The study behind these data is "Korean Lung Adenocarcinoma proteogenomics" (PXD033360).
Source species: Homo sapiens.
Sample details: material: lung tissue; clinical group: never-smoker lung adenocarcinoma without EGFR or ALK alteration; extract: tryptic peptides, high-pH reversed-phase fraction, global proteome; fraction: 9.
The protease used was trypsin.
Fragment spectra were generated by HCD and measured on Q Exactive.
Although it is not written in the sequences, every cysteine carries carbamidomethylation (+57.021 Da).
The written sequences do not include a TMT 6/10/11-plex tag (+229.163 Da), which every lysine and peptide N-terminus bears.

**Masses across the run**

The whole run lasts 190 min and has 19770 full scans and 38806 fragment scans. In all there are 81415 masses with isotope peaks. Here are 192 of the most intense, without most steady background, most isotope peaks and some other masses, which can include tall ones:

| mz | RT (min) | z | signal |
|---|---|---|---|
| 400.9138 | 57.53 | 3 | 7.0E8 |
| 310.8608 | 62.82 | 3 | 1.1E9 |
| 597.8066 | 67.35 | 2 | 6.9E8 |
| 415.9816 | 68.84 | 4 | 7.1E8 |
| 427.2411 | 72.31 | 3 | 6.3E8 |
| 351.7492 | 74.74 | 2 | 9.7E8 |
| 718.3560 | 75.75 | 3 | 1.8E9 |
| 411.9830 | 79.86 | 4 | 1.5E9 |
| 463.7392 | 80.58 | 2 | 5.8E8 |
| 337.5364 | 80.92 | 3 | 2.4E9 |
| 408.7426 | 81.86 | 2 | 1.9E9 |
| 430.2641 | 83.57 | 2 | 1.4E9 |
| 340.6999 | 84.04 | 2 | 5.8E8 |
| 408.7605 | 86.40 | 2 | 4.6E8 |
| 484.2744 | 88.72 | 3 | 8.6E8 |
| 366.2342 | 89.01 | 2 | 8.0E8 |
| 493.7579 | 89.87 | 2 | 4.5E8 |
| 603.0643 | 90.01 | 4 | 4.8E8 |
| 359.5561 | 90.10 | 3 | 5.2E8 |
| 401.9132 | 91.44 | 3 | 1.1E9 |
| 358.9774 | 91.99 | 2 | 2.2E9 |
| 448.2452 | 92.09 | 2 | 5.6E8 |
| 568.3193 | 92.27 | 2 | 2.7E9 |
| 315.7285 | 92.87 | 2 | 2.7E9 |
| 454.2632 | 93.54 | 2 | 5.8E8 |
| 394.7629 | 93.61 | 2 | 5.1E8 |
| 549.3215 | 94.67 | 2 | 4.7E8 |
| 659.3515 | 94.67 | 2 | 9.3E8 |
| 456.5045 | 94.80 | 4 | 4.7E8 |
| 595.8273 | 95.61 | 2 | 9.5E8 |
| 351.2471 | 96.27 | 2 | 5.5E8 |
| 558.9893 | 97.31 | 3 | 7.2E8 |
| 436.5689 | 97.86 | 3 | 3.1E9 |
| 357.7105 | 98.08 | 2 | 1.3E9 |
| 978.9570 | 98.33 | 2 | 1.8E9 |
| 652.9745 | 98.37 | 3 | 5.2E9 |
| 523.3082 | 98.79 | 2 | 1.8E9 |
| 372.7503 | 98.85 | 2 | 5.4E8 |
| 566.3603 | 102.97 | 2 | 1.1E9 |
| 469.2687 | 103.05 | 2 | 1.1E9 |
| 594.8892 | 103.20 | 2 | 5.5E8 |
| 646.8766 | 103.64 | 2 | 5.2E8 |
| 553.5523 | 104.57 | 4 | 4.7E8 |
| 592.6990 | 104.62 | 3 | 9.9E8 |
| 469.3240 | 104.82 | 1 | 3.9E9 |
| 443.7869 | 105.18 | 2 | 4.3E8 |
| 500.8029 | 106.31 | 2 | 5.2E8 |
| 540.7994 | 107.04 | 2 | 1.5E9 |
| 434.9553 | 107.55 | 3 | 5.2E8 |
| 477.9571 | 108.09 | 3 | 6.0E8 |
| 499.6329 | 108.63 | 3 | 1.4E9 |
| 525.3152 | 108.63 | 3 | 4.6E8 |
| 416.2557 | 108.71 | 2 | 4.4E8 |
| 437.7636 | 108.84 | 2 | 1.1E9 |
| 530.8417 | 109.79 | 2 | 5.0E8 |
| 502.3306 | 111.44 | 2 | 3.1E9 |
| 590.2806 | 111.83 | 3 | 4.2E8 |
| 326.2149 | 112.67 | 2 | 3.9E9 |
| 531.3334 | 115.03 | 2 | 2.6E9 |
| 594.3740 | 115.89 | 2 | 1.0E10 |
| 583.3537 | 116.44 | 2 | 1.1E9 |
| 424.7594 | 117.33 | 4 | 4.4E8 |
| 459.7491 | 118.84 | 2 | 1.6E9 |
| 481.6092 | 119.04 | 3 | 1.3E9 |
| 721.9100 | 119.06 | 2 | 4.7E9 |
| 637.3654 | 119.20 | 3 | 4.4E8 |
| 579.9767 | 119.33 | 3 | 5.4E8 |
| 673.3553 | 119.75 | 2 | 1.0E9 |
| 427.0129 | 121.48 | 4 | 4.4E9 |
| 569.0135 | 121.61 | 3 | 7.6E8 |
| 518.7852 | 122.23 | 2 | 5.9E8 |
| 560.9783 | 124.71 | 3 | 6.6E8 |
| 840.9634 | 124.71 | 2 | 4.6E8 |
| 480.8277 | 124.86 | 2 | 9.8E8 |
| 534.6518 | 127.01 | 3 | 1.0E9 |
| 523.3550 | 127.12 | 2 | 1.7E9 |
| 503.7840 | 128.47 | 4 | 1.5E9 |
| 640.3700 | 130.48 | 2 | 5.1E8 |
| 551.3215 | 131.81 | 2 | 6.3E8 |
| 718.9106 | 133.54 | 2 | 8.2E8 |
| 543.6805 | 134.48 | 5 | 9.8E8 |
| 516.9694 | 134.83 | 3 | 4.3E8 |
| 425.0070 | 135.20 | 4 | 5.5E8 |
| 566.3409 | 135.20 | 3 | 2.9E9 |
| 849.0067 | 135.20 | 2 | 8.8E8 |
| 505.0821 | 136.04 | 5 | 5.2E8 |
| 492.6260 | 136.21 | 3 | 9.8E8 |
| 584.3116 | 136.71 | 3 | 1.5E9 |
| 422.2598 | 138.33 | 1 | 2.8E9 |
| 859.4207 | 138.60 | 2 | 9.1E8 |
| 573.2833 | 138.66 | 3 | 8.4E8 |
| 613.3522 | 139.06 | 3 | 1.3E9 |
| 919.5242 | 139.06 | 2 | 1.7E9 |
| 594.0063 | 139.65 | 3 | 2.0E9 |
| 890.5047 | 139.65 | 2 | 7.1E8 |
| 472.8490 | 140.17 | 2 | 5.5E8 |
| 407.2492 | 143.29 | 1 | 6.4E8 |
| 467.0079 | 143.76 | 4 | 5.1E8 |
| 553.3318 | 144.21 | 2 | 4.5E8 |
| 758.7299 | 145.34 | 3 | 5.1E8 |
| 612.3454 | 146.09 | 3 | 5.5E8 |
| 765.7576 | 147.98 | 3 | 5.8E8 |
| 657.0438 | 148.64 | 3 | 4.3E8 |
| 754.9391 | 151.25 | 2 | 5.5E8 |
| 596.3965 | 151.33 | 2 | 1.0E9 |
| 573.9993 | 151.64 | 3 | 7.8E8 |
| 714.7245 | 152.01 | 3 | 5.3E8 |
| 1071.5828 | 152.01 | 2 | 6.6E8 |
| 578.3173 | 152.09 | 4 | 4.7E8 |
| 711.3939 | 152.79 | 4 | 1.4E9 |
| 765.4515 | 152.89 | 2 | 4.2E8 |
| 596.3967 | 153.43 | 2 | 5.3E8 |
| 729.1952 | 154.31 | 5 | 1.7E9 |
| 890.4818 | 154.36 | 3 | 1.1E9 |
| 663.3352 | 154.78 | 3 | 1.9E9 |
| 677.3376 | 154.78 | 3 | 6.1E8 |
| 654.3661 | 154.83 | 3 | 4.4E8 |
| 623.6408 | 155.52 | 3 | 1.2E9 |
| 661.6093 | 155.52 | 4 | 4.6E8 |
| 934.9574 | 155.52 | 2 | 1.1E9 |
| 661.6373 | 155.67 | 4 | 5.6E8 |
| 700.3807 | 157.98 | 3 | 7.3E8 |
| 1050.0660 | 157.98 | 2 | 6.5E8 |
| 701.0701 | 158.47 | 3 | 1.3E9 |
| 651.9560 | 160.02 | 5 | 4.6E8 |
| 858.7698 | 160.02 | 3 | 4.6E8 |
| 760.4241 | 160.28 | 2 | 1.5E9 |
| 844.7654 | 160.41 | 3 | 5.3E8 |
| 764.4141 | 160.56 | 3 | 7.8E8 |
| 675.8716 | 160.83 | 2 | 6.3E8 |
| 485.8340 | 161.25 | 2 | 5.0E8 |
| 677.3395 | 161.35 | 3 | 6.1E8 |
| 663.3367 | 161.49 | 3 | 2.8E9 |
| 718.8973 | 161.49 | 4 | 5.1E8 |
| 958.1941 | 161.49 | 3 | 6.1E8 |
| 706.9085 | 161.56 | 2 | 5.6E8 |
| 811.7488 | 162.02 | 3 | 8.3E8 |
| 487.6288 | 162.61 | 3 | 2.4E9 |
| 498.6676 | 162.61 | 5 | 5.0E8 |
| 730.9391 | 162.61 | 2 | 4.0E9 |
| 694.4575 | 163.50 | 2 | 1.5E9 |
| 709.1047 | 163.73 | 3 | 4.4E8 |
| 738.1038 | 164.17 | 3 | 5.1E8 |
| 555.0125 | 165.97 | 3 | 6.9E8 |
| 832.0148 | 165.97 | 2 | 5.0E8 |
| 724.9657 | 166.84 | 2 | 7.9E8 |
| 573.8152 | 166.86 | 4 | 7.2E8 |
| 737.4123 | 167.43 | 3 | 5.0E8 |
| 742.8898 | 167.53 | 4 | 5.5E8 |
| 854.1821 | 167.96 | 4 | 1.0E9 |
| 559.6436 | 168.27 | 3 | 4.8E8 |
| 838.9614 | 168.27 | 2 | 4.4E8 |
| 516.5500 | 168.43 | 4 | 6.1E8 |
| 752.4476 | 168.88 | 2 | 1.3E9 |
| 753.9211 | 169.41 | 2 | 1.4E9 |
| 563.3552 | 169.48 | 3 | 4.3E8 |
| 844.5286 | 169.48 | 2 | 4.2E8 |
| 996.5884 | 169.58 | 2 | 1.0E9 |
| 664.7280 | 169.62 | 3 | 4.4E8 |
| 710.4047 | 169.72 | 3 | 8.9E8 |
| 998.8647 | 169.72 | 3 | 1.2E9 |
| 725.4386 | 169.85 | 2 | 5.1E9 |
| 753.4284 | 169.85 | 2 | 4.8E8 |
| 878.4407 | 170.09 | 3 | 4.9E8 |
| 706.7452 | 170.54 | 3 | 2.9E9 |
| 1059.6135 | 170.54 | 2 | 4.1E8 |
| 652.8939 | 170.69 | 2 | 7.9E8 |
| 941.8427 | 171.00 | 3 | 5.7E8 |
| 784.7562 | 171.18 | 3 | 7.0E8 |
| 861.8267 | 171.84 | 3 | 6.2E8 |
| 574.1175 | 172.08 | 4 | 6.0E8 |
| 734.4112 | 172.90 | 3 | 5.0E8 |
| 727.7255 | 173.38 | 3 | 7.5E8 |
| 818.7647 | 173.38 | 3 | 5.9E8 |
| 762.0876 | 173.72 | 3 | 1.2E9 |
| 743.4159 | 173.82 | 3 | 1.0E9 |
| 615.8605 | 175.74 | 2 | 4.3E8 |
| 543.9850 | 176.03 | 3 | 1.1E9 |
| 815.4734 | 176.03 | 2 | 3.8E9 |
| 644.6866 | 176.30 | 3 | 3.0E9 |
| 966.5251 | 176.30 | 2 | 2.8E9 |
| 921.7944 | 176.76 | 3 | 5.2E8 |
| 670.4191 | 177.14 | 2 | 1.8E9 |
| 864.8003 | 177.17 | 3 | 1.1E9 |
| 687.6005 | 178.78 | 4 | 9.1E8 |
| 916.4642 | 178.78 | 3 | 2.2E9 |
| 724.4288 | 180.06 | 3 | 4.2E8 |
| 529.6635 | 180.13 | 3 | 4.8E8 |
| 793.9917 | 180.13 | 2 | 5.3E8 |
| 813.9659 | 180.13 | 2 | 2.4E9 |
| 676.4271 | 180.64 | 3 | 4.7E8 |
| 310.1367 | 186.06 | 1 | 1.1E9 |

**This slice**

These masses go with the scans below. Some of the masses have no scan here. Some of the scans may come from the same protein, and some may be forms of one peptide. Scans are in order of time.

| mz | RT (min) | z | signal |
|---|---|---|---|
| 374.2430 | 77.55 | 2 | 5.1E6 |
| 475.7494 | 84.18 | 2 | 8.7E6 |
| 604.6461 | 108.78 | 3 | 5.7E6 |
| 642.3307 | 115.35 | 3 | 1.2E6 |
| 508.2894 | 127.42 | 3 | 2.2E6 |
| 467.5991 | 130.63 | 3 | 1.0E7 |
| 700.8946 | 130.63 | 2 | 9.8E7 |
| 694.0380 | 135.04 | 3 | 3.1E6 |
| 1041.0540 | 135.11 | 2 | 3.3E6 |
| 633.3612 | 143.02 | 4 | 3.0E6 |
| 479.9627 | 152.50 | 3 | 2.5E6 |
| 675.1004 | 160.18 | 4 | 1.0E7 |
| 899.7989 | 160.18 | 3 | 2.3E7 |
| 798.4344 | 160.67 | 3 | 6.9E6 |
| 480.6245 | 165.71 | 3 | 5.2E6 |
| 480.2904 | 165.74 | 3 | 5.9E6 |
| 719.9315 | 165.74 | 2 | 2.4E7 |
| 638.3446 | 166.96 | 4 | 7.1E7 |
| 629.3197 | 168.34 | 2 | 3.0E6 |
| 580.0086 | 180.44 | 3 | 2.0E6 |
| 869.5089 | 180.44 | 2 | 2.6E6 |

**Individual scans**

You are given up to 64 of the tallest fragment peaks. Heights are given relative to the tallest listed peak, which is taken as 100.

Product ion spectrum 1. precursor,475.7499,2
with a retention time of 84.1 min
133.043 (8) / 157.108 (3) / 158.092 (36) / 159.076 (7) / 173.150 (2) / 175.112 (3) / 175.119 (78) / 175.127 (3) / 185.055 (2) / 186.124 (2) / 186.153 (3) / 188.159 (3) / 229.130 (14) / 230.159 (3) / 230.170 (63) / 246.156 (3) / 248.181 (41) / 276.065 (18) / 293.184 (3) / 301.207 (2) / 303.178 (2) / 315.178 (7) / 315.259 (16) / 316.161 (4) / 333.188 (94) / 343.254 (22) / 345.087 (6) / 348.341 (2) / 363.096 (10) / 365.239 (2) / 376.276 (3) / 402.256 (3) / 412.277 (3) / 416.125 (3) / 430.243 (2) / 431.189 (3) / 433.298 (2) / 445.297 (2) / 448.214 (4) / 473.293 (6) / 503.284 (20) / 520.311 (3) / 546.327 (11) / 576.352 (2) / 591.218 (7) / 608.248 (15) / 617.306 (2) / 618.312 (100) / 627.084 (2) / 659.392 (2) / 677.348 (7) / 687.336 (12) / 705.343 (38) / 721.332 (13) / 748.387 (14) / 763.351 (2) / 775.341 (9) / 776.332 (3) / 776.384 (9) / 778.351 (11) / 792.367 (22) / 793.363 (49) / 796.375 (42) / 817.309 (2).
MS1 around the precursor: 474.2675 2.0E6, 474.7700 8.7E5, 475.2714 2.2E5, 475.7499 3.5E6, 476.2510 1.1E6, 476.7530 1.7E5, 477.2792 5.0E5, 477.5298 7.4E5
Peak labels: 157.11 (y1-H2O); 158.09 (y1-NH3); 159.08 (SA internal); 175.12 (y1); 229.13 (y2-NH3); 230.17 (intact tag); 246.16 (y2); 301.21 (b1); 315.18 (y3-H2O); 316.16 (y3-NH3); 333.19 (y3); 431.19 (y4-NH3); 448.21 (y4); 503.28 (b3); 618.31 (b4); 677.35 (a5); 687.34 (b5-H2O); 705.34 (b5); 748.39 (a6); 776.38 (b6)
Possible peptides:
  AAMDSAR | 0.55
  anything else | 0.45

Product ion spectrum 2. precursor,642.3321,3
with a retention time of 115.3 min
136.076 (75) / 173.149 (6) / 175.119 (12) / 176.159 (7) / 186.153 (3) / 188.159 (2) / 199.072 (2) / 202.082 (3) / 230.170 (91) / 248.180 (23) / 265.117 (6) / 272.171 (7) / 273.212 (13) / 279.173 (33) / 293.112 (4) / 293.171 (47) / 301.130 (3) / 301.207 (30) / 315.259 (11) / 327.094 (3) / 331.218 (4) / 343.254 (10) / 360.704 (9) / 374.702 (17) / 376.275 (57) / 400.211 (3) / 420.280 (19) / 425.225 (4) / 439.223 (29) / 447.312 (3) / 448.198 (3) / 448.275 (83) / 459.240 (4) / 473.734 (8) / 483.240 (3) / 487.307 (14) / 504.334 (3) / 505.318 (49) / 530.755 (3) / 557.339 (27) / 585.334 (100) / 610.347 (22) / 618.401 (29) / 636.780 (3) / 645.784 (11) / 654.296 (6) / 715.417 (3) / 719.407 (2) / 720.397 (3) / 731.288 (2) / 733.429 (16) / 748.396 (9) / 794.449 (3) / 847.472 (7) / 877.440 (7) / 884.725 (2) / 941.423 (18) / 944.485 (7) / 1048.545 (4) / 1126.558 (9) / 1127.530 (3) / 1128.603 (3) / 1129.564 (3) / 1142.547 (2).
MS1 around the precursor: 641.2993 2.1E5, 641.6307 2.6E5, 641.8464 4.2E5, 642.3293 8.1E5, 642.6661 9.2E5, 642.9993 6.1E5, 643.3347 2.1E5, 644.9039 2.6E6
Peak labels: 136.08 (immonium Y); 202.08 (SN internal); 230.17 (intact tag); 265.12 (YE-CO internal); 273.21 (a1); 293.11 (YE internal); 293.17 (b3++); 301.13 (HY internal); 301.21 (b1); 374.70 (b4++); 376.28 (y1); 420.28 (a2); 439.22 (b5++); 448.20 (FHY internal); 448.28 (b2); 473.73 (b6-H2O++); 487.31 (y2-H2O); 505.32 (y2); 530.76 (b7-H2O++); 557.34 (a3); 585.33 (b3); 618.40 (y3); 645.78 (b9-NH3++); 654.30 (b9++); 715.42 (y4-H2O); 720.40 (a4); 733.43 (y4); 748.40 (b4); 847.47 (y5); 877.44 (b5); 944.49 (y6-NH3); 1048.55 (y7)
Possible peptides:
  AFHYESNNDLEK | 0.99

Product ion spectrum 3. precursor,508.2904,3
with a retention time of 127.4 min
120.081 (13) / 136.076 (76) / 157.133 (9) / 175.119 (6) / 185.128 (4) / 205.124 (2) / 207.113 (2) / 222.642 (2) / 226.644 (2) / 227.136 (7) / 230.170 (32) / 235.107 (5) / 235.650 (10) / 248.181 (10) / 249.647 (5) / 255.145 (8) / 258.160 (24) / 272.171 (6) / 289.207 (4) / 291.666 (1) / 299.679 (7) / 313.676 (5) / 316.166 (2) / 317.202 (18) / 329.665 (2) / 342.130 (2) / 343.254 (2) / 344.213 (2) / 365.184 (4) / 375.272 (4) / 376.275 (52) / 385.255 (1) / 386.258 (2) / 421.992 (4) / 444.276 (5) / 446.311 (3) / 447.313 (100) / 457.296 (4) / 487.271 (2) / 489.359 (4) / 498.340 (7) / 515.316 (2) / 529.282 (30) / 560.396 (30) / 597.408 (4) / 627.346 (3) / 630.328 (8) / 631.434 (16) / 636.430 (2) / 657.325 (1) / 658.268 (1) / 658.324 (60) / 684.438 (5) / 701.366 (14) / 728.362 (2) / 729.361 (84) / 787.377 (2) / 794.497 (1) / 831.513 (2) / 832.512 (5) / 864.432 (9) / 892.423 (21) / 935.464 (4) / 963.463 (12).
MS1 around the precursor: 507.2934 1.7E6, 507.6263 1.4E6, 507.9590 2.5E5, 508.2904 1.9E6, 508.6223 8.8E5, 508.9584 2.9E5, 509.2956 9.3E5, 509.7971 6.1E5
Peak labels: 136.08 (immonium Y); 157.13 (AI-CO internal); 185.13 (AI internal); 207.11 (AY-CO internal); 230.17 (intact tag); 235.11 (AY internal); 289.21 (a1); 317.20 (b1); 342.13 (PDE internal); 376.28 (y1); 386.26 (a2); 447.31 (y2); 529.28 (b3); 560.40 (y3); 630.33 (a4); 631.43 (y4); 658.32 (b4); 701.37 (a5); 729.36 (b5); 794.50 (y5); 864.43 (a6); 892.42 (b6); 935.46 (a7); 963.46 (b7)
Possible peptides:
  SPDEAYAIAK | 0.99

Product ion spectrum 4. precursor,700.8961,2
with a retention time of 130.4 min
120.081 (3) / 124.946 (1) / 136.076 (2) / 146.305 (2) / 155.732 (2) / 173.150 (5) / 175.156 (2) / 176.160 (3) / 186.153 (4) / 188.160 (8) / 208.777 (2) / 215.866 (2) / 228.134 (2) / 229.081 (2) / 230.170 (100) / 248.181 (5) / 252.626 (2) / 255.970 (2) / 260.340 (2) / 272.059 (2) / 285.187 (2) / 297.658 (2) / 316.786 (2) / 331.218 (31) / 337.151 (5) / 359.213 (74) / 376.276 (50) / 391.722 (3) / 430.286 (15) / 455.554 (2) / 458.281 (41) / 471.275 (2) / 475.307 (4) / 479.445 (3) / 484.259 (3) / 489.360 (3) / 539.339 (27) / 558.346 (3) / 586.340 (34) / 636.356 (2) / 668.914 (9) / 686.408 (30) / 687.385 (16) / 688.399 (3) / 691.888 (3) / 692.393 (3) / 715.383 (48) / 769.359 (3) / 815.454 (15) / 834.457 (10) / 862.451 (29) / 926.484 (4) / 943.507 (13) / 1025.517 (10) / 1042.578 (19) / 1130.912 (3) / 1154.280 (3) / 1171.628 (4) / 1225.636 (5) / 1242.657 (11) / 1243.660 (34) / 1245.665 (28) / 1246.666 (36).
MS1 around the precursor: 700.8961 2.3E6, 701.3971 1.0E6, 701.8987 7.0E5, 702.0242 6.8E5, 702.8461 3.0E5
Peak labels: 120.08 (immonium F); 136.08 (immonium Y); 228.13 (VQ internal); 230.17 (intact tag); 331.22 (a1); 359.21 (b1); 376.28 (y1); 430.29 (a2); 458.28 (b2); 539.34 (y2); 558.35 (a3); 586.34 (b3); 686.41 (y3); 687.39 (a4); 691.89 (precursor-H2O++); 692.39 (precursor-H2O++ 13C); 715.38 (b4); 815.45 (y4); 834.46 (a5); 862.45 (b5); 926.48 (y5-NH3); 943.51 (y5); 1025.52 (b6); 1042.58 (y6)
Possible peptides:
  EVQEFYK | 0.99

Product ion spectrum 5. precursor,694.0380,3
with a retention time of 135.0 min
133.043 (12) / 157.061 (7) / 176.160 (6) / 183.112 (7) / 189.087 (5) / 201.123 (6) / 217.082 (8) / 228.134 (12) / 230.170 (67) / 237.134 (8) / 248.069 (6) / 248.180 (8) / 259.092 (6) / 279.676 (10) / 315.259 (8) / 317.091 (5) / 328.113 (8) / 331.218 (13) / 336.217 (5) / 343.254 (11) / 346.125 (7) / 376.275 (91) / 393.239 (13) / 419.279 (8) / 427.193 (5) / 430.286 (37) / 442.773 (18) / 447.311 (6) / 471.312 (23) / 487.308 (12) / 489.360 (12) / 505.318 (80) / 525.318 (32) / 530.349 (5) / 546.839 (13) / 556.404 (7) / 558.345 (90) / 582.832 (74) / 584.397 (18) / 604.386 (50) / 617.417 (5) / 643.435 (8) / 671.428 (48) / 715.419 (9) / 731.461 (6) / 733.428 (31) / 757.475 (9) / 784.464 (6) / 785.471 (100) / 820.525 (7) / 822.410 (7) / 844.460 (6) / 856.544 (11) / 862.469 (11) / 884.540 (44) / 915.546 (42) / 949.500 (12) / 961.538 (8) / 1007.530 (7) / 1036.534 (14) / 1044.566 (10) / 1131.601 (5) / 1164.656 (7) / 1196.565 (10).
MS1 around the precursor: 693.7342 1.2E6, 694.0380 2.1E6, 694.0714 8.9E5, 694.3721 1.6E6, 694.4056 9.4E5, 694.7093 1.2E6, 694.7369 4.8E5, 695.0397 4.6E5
Peak labels: 133.04 (immonium C(cam)); 189.09 (SE-CO internal); 217.08 (SE internal); 228.13 (VQ internal); 230.17 (intact tag); 248.07 (CS internal); 259.09 (EE internal); 328.11 (SEE-H2O internal); 331.22 (b1); 346.13 (SEE internal); 376.28 (y1); 430.29 (b2); 487.31 (y2-H2O); 505.32 (y2); 530.35 (a3); 558.35 (b3); 604.39 (y3); 643.44 (a4); 671.43 (b4); 715.42 (y4-H2O); 733.43 (y4); 757.48 (a5); 785.47 (b5); 844.46 (y5-H2O); 856.54 (a6); 862.47 (y5); 884.54 (b6); 949.50 (y6); 1036.53 (y7); 1044.57 (b7); 1131.60 (b8); 1196.57 (y8)
Possible peptides:
  TVQLNVCSSEEVEK | 0.99
Likely co-fragmented peptide: IQIPRPDDPSNQIK, 3+, precursor 693.74. Ions: 471.31 (b2); 489.36 (y2); 584.40 (b3); 617.42 (y3); 731.46 (y4); 915.55 (y6); 1164.66 (b8)

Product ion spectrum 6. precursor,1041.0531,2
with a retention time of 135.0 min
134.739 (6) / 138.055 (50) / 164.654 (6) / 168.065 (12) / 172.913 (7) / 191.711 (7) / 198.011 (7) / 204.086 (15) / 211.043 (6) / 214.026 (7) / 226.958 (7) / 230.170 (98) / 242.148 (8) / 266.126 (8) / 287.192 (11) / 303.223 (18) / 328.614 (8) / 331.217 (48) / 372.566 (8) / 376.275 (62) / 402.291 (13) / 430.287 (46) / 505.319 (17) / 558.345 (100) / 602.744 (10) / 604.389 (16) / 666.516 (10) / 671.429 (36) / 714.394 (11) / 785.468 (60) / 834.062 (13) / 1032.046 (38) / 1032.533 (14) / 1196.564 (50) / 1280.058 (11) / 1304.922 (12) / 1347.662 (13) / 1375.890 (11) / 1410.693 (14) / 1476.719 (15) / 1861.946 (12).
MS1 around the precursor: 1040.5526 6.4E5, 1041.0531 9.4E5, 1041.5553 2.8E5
Peak labels: 230.17 (intact tag); 242.15 (QL internal); 303.22 (a1); 331.22 (b1); 376.28 (y1); 402.29 (a2); 430.29 (b2); 505.32 (y2); 558.35 (b3); 604.39 (y3); 671.43 (b4); 785.47 (b5); 1032.05 (precursor-NH3++); 1196.56 (y8); 1476.72 (b11)
Possible peptides:
  TVQLNVCSSEEVEK as its M+1 isotope | 0.99

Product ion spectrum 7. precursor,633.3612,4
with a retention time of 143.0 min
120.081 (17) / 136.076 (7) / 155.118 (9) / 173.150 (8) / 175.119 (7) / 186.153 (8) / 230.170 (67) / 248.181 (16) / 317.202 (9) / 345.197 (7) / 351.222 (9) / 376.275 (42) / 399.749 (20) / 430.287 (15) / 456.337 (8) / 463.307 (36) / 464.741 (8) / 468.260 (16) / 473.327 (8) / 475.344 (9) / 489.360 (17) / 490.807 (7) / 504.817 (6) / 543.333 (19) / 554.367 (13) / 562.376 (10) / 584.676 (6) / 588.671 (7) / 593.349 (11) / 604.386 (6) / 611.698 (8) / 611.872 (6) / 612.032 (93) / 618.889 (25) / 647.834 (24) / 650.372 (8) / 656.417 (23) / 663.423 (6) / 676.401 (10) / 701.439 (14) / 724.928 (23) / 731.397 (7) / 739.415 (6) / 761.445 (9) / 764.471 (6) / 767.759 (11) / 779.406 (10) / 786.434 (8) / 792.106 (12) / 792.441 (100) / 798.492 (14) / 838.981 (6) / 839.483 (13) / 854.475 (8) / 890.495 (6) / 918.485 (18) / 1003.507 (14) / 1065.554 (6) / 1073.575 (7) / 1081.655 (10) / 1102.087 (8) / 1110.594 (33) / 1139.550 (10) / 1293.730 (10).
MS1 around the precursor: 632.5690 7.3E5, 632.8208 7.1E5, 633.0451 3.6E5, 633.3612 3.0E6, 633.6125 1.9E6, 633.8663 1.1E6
Peak labels: 120.08 (immonium F); 136.08 (immonium Y); 230.17 (intact tag); 317.20 (b1); 376.28 (y1); 430.29 (b2); 468.26 (b6++); 489.36 (y2); 554.37 (y5++); 584.68 (y10+++); 593.35 (b3); 618.89 (y6++); 647.83 (b9++); 650.37 (b4); 676.40 (y7++); 724.93 (y8++); 779.41 (b5); 918.49 (b6-NH3); 1065.55 (b7-NH3)
Possible peptides:
  SIYGERFPDENFKLK | 0.99

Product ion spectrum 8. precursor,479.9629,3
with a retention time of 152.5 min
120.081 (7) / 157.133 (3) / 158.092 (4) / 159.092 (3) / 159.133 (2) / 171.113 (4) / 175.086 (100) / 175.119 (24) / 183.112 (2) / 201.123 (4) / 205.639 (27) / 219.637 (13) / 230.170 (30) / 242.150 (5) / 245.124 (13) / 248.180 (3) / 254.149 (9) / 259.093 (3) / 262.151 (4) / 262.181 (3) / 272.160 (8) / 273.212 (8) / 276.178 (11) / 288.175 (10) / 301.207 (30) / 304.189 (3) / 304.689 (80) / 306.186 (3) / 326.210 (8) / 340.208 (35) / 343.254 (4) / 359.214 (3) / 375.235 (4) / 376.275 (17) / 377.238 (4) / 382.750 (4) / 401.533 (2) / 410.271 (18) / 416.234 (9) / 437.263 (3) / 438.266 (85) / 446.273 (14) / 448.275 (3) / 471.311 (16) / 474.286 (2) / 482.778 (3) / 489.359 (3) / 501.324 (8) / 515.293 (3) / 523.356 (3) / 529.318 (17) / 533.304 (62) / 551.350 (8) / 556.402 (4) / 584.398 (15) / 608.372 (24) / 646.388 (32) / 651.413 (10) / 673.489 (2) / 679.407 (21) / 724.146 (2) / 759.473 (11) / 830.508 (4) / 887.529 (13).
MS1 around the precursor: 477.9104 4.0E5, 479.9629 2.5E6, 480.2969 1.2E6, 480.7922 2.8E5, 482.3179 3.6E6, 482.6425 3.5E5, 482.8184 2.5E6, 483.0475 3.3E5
Peak labels: 158.09 (y1-NH3); 171.11 (LG internal); 175.12 (y1); 183.11 (LS-H2O internal); 201.12 (LS internal); 219.64 (b2++); 230.17 (intact tag); 242.15 (LGA internal); 245.12 (y2-NH3); 254.15 (LSA-H2O internal); 262.15 (y2); 272.16 (LSA internal); 273.21 (a1); 276.18 (b3++); 301.21 (b1); 304.69 (b4++); 340.21 (b5++); 375.24 (y3); 410.27 (a2); 438.27 (b2); 446.27 (y4); 474.29 (precursor-NH3+++); 515.29 (y5-H2O); 523.36 (a3); 533.30 (y5); 551.35 (b3); 608.37 (b4); 646.39 (y6); 651.41 (a5); 679.41 (b5); 759.47 (y7); 830.51 (y8); 887.53 (y9)
Possible peptides:
  AHLGALLSALSR | 0.99

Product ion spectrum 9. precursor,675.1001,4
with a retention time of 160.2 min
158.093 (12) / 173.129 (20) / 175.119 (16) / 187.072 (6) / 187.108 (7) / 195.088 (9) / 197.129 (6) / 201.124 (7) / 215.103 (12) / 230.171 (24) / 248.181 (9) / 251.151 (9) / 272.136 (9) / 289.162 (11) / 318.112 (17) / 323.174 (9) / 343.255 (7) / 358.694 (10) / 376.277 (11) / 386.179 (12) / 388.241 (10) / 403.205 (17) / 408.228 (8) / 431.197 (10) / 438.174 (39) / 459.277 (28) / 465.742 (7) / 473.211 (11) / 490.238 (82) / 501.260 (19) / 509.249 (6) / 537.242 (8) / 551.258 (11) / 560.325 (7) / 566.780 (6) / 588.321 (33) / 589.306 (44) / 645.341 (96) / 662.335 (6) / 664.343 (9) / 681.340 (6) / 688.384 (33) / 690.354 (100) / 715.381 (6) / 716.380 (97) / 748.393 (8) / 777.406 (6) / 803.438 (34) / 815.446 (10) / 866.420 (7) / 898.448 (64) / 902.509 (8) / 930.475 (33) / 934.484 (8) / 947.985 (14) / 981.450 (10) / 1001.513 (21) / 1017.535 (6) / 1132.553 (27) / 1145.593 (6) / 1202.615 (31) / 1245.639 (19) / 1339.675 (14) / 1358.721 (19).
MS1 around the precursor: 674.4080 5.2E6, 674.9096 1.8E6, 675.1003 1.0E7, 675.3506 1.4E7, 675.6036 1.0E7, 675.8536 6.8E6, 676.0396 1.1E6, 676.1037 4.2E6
Peak labels: 158.09 (y1-NH3); 173.13 (TV-CO internal); 175.12 (y1); 187.07 (EG internal); 187.11 (VS internal); 195.09 (HG internal); 201.12 (TV internal); 215.10 (VD internal); 230.17 (intact tag); 251.15 (LH internal); 272.14 (y3-NH3); 289.16 (y3); 318.11 (DAM internal); 386.18 (y4-NH3); 388.24 (b2); 403.21 (y4); 431.20 (DAML internal); 438.17 (HGQD internal); 459.28 (b3); 473.21 (y5-NH3); 490.24 (y5); 560.33 (a4); 588.32 (b4); 589.31 (y6); 645.34 (b5); 688.38 (a6); 690.35 (y7); 716.38 (b6); 748.39 (b13++); 803.44 (y8); 815.45 (b7); 898.45 (b16++); 902.51 (y9); 930.48 (b8); 947.99 (b17++); 1001.51 (b9); 1017.54 (y10); 1132.55 (b10); 1145.59 (y11); 1202.62 (y12); 1245.64 (b11); 1339.68 (y13); 1358.72 (b12)
Possible peptides:
  GTAEGAVDAMLLHGQDVITVSNGGR | 0.99

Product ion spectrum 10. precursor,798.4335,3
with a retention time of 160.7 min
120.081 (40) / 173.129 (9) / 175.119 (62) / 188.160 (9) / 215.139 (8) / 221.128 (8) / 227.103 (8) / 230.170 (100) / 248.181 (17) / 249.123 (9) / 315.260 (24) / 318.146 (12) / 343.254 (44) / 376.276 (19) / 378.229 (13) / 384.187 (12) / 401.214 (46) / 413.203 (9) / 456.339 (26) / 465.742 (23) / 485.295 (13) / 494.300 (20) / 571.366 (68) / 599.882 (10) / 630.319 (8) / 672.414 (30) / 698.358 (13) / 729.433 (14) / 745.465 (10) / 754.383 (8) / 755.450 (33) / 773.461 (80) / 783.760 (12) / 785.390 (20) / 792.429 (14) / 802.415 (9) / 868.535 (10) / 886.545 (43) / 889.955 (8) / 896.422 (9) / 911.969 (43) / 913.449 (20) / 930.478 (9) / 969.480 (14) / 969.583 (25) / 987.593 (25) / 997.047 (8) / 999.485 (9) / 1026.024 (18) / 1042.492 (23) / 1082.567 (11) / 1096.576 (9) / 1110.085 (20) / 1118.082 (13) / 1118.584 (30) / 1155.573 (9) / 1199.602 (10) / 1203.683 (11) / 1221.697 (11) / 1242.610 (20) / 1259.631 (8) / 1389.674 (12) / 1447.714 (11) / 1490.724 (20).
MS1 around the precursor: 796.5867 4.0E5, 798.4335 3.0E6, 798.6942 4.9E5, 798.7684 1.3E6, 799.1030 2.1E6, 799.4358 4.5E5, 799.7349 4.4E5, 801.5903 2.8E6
Peak labels: 120.08 (immonium F); 175.12 (y1); 215.14 (TI internal); 221.13 (TF-CO internal); 227.10 (PE internal); 230.17 (intact tag); 249.12 (TF internal); 315.26 (a1); 343.25 (b1); 384.19 (y3-NH3); 401.21 (y3); 456.34 (b2); 465.74 (y8++); 571.37 (b3); 630.32 (y11++); 672.41 (b4); 698.36 (y6-NH3); 745.47 (a5); 754.38 (y13++); 755.45 (b5-H2O); 773.46 (b5); 785.39 (y7-NH3); 792.43 (precursor-H2O+++); 802.42 (y7); 868.54 (b6-H2O); 886.55 (b6); 911.97 (y16++); 913.45 (y8-NH3); 930.48 (y8); 969.48 (y17++); 969.58 (b7-H2O); 987.59 (b7); 997.05 (b16++); 1026.02 (y18++); 1042.49 (y9-NH3); 1110.09 (b18++); 1155.57 (y10-NH3); 1203.68 (b9-H2O); 1221.70 (b9); 1242.61 (y11-NH3); 1259.63 (y11); 1389.67 (y12-NH3); 1490.72 (y13-NH3)
Possible peptides:
  LLDTTITFSLEQSGTRPER | 0.99

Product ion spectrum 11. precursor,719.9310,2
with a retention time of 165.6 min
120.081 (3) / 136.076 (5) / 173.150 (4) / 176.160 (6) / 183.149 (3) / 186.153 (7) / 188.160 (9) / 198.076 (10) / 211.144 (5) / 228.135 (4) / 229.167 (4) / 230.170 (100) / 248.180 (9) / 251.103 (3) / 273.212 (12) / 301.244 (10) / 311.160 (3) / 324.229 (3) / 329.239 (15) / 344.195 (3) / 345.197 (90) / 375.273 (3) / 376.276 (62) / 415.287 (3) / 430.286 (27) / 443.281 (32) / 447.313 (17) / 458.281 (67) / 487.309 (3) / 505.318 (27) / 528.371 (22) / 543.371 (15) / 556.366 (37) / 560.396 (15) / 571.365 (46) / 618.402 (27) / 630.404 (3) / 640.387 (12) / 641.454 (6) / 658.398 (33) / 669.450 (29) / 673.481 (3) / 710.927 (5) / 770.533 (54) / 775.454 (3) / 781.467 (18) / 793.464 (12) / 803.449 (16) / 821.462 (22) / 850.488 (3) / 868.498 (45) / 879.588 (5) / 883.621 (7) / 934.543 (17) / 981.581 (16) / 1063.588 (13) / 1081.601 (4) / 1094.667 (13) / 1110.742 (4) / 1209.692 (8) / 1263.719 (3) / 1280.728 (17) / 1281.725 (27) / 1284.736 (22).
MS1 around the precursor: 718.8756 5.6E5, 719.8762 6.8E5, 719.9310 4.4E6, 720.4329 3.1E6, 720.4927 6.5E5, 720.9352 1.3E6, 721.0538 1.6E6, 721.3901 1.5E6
Peak labels: 136.08 (immonium Y); 230.17 (intact tag); 251.10 (SY internal); 345.20 (b1); 376.28 (y1); 430.29 (a2); 458.28 (b2); 487.31 (y2-H2O); 505.32 (y2); 543.37 (a3); 571.37 (b3); 618.40 (y3); 630.40 (a4); 640.39 (b4-H2O); 658.40 (b4); 710.93 (precursor-H2O++); 781.47 (y4); 793.46 (a5); 803.45 (b5-H2O); 821.46 (b5); 850.49 (y5-H2O); 868.50 (y5); 934.54 (b6); 981.58 (y6); 1063.59 (b7); 1094.67 (y7)
Possible peptides:
  DLISYLEK | 0.85
  DILSYLEK | 0.10
Mass alone cannot separate the I and L versions.

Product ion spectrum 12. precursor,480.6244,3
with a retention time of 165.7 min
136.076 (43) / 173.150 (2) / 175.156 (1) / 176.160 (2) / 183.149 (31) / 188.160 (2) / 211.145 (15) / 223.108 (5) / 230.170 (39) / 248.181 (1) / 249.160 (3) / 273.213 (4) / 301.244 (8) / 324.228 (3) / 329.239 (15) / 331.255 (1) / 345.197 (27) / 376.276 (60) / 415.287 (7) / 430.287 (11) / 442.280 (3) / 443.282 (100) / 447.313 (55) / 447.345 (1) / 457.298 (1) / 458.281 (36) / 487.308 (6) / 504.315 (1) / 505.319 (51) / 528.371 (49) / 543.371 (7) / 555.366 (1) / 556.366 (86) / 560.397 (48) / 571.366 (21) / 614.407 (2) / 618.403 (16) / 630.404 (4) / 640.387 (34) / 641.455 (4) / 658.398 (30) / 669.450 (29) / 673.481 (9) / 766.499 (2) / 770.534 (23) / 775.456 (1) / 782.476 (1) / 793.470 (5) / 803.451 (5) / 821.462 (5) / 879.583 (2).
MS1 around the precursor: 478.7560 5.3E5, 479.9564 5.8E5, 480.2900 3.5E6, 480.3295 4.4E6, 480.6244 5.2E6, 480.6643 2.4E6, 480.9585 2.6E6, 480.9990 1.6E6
Peak labels: 136.08 (immonium Y); 230.17 (intact tag); 345.20 (b1); 376.28 (y1); 430.29 (a2); 458.28 (b2); 487.31 (y2-H2O); 505.32 (y2); 543.37 (a3); 571.37 (b3); 618.40 (y3); 630.40 (a4); 640.39 (b4-H2O); 658.40 (b4); 793.47 (a5); 803.45 (b5-H2O); 821.46 (b5)
Possible peptides:
  DLISYLEK as its M+1 isotope | 0.85
  DILSYLEK as its M+1 isotope | 0.10
Mass alone cannot separate the I and L versions.

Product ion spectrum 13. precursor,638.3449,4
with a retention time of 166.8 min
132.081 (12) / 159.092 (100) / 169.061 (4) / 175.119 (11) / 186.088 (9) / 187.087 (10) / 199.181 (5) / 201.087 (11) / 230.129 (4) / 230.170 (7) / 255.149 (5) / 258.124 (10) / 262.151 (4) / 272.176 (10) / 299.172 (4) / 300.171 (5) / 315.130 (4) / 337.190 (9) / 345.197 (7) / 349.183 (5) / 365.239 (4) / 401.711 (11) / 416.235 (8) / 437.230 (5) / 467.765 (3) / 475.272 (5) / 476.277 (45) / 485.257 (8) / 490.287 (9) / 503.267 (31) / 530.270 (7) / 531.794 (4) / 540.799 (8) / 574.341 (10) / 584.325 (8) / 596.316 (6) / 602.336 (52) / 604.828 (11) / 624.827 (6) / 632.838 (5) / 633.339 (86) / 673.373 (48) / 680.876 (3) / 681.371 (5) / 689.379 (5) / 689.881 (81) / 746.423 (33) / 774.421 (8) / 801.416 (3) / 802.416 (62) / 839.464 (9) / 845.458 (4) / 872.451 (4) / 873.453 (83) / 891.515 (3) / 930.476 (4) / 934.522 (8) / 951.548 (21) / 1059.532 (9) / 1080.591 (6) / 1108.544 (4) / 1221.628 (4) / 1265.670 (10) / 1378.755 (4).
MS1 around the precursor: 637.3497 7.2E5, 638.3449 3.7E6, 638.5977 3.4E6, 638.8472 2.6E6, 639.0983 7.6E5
Peak labels: no assignments
Possible peptides: no peptide assigned

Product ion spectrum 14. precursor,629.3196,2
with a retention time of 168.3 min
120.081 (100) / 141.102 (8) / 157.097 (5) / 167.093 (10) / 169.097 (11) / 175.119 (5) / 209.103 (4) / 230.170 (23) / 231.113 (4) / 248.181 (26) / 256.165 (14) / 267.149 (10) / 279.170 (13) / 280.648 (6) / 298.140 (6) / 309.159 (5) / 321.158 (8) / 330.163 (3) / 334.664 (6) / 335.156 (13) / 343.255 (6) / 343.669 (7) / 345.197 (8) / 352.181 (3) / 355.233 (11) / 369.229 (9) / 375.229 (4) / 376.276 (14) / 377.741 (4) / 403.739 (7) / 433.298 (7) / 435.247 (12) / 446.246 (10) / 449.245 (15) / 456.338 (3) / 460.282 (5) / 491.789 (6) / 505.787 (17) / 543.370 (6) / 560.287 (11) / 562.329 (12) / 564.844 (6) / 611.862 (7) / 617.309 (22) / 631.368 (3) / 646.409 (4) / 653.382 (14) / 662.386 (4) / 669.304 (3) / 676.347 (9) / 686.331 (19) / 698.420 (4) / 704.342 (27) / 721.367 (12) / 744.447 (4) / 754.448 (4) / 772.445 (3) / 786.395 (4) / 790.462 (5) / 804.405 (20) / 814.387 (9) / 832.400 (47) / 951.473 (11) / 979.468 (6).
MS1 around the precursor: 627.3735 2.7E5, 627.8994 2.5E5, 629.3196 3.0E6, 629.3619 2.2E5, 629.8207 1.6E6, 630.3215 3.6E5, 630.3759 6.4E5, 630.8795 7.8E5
Peak labels: 120.08 (immonium F); 230.17 (intact tag); 279.17 (y2); 345.20 (b1); 446.25 (b2); 560.29 (b3); 617.31 (b4); 676.35 (a5); 686.33 (b5-H2O); 704.34 (b5); 804.41 (a6); 814.39 (b6-H2O); 832.40 (b6); 951.47 (a7); 979.47 (b7)
Possible peptides:
  DTNGSQFFI | 0.99

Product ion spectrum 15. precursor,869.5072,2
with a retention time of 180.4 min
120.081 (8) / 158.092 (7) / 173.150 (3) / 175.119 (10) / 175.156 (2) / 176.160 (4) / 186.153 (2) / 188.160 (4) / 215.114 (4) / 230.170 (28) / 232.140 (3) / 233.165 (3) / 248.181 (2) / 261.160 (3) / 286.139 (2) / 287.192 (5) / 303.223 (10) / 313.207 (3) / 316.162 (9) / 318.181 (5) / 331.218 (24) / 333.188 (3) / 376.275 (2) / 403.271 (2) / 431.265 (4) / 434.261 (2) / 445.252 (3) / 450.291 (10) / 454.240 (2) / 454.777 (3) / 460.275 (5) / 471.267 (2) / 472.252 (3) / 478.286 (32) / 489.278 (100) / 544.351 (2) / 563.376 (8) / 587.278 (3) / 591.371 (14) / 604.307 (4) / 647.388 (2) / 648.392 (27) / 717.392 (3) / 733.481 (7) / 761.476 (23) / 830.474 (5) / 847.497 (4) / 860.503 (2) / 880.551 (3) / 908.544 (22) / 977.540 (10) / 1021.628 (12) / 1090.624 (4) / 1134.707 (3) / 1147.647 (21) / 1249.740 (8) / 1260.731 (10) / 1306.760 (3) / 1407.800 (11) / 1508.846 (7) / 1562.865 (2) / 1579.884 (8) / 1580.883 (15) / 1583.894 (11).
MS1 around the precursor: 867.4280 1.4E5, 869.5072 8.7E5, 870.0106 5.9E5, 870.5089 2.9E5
Peak labels: 120.08 (immonium F); 158.09 (y1-NH3); 175.12 (y1); 215.11 (y2-NH3); 230.17 (intact tag); 232.14 (y2); 233.17 (FI-CO internal); 261.16 (FI internal); 286.14 (IDG internal); 303.22 (a1); 316.16 (y3-NH3); 318.18 (FIG internal); 331.22 (b1); 333.19 (y3); 431.27 (FIGI internal); 450.29 (a2); 460.28 (b2-H2O); 471.27 (y5-H2O); 472.25 (y5-NH3); 478.29 (b2); 489.28 (y5); 563.38 (a3); 587.28 (y6-NH3); 591.37 (b3); 604.31 (y6); 648.39 (b4); 717.39 (y7); 733.48 (a5); 761.48 (b5); 830.47 (y8); 860.50 (precursor-H2O++); 880.55 (a6); 908.54 (b6); 977.54 (y9); 1021.63 (b7); 1090.62 (y10); 1134.71 (b8); 1147.65 (y11); 1249.74 (b9); 1260.73 (y12); 1306.76 (b10); 1407.80 (y13)
Possible peptides:
  TFIGIFLIDGVTGR | 0.99

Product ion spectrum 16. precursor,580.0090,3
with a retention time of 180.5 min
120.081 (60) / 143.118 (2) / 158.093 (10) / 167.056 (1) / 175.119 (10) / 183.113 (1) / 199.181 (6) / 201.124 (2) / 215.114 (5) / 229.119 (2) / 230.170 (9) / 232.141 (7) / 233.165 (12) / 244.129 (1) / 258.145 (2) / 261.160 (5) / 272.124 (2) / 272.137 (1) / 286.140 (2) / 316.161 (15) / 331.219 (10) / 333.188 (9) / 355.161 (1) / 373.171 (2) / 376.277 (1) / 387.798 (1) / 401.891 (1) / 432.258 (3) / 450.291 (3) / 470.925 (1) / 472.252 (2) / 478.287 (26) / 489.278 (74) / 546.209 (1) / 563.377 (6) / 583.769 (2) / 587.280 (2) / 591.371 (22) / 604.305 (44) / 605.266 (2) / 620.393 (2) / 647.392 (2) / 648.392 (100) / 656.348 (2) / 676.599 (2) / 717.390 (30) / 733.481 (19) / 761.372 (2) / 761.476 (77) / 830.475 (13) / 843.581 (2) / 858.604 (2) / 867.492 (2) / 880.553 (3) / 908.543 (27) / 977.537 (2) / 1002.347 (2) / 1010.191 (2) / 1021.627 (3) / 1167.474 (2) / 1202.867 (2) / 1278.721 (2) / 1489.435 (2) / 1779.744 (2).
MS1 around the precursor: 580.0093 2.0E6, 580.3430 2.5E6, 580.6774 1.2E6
Same neutral mass as scan 15, at another charge and at about the same time. Shared peaks include that scan's y1, y2, y3, y5, y6, y7, y8 and y9.
Peak labels: 120.08 (immonium F); 158.09 (y1-NH3); 175.12 (y1); 183.11 (VT-H2O internal); 201.12 (VT internal); 215.11 (y2-NH3); 229.12 (ID internal); 230.17 (intact tag); 232.14 (y2); 233.17 (FI-CO internal); 258.15 (GVT internal); 261.16 (FI internal); 272.12 (DGV internal); 286.14 (IDG internal); 316.16 (y3-NH3); 331.22 (b1); 333.19 (y3); 373.17 (DGVT internal); 432.26 (y4); 450.29 (a2); 472.25 (y5-NH3); 478.29 (b2); 489.28 (y5); 563.38 (a3); 587.28 (y6-NH3); 591.37 (b3); 604.31 (y6); 620.39 (a4); 648.39 (b4); 717.39 (y7); 733.48 (a5); 761.48 (b5); 830.48 (y8); 880.55 (a6); 908.54 (b6); 977.54 (y9); 1021.63 (b7)
Possible peptides:
  TFIGIFLIDGVTGR | 0.99

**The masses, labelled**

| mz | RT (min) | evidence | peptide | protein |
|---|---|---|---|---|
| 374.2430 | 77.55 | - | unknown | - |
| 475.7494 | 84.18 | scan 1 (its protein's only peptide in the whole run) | AAMDSAR (uncertain) | ECPAS, if the peptide is right (rests on one peptide) |
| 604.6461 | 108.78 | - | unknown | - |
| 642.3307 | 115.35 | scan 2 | AFHYESNNDLEK | ARHGAP45 |
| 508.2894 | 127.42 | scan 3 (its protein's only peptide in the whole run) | SPDEAYAIAK | SUCLA2 (rests on one peptide) |
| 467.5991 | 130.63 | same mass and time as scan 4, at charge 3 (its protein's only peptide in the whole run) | EVQEFYK | CD9 (rests on one peptide) |
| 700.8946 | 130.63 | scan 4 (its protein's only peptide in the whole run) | EVQEFYK | CD9 (rests on one peptide) |
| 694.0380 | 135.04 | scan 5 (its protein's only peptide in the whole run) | TVQLNVCSSEEVEK | BDH1 (rests on one peptide) |
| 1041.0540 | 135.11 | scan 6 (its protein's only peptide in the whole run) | TVQLNVCSSEEVEK as its M+1 isotope | BDH1 (rests on one peptide) |
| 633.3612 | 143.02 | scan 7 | SIYGERFPDENFKLK | PPIB |
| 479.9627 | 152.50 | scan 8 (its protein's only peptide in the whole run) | AHLGALLSALSR | RASA4 (or a close relative) (rests on one peptide) |
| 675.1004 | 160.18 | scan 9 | GTAEGAVDAMLLHGQDVITVSNGGR | EMC1 |
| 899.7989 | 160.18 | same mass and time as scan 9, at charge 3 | GTAEGAVDAMLLHGQDVITVSNGGR | EMC1 |
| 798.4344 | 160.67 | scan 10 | LLDTTITFSLEQSGTRPER | EMC1 |
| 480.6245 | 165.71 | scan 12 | DLISYLEK as its M+1 isotope | ARHGAP45 (or a close relative) |
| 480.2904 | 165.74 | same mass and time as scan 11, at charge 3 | DLISYLEK | ARHGAP45 (or a close relative) |
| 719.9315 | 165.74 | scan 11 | DLISYLEK | ARHGAP45 (or a close relative) |
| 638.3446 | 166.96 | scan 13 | unknown | - |
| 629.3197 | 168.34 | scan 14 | DTNGSQFFI | PPIB (or a close relative) |
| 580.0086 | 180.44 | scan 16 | TFIGIFLIDGVTGR | EMC1 |
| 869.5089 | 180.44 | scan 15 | TFIGIFLIDGVTGR | EMC1 |

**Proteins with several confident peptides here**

- Scans 2, 11 and 12: 2 peptides of Rho GTPase-activating protein 45 (ARHGAP45, Q92619). These scans cover residues 189-200 and 298-305 of its 1136 residues. 1 of the peptides could also come from a close relative.
- Scans 7 and 14: 2 peptides of Peptidyl-prolyl cis-trans isomerase B (PPIB, P23284). These scans cover residues 117-131 and 146-154 of its 216 residues. 1 of the peptides could also come from a close relative.
- Scans 9, 10, 15 and 16: 3 peptides of ER membrane protein complex subunit 1 (EMC1, Q8N766). These scans cover residues 81-105, 386-404 and 755-768 of its 993 residues.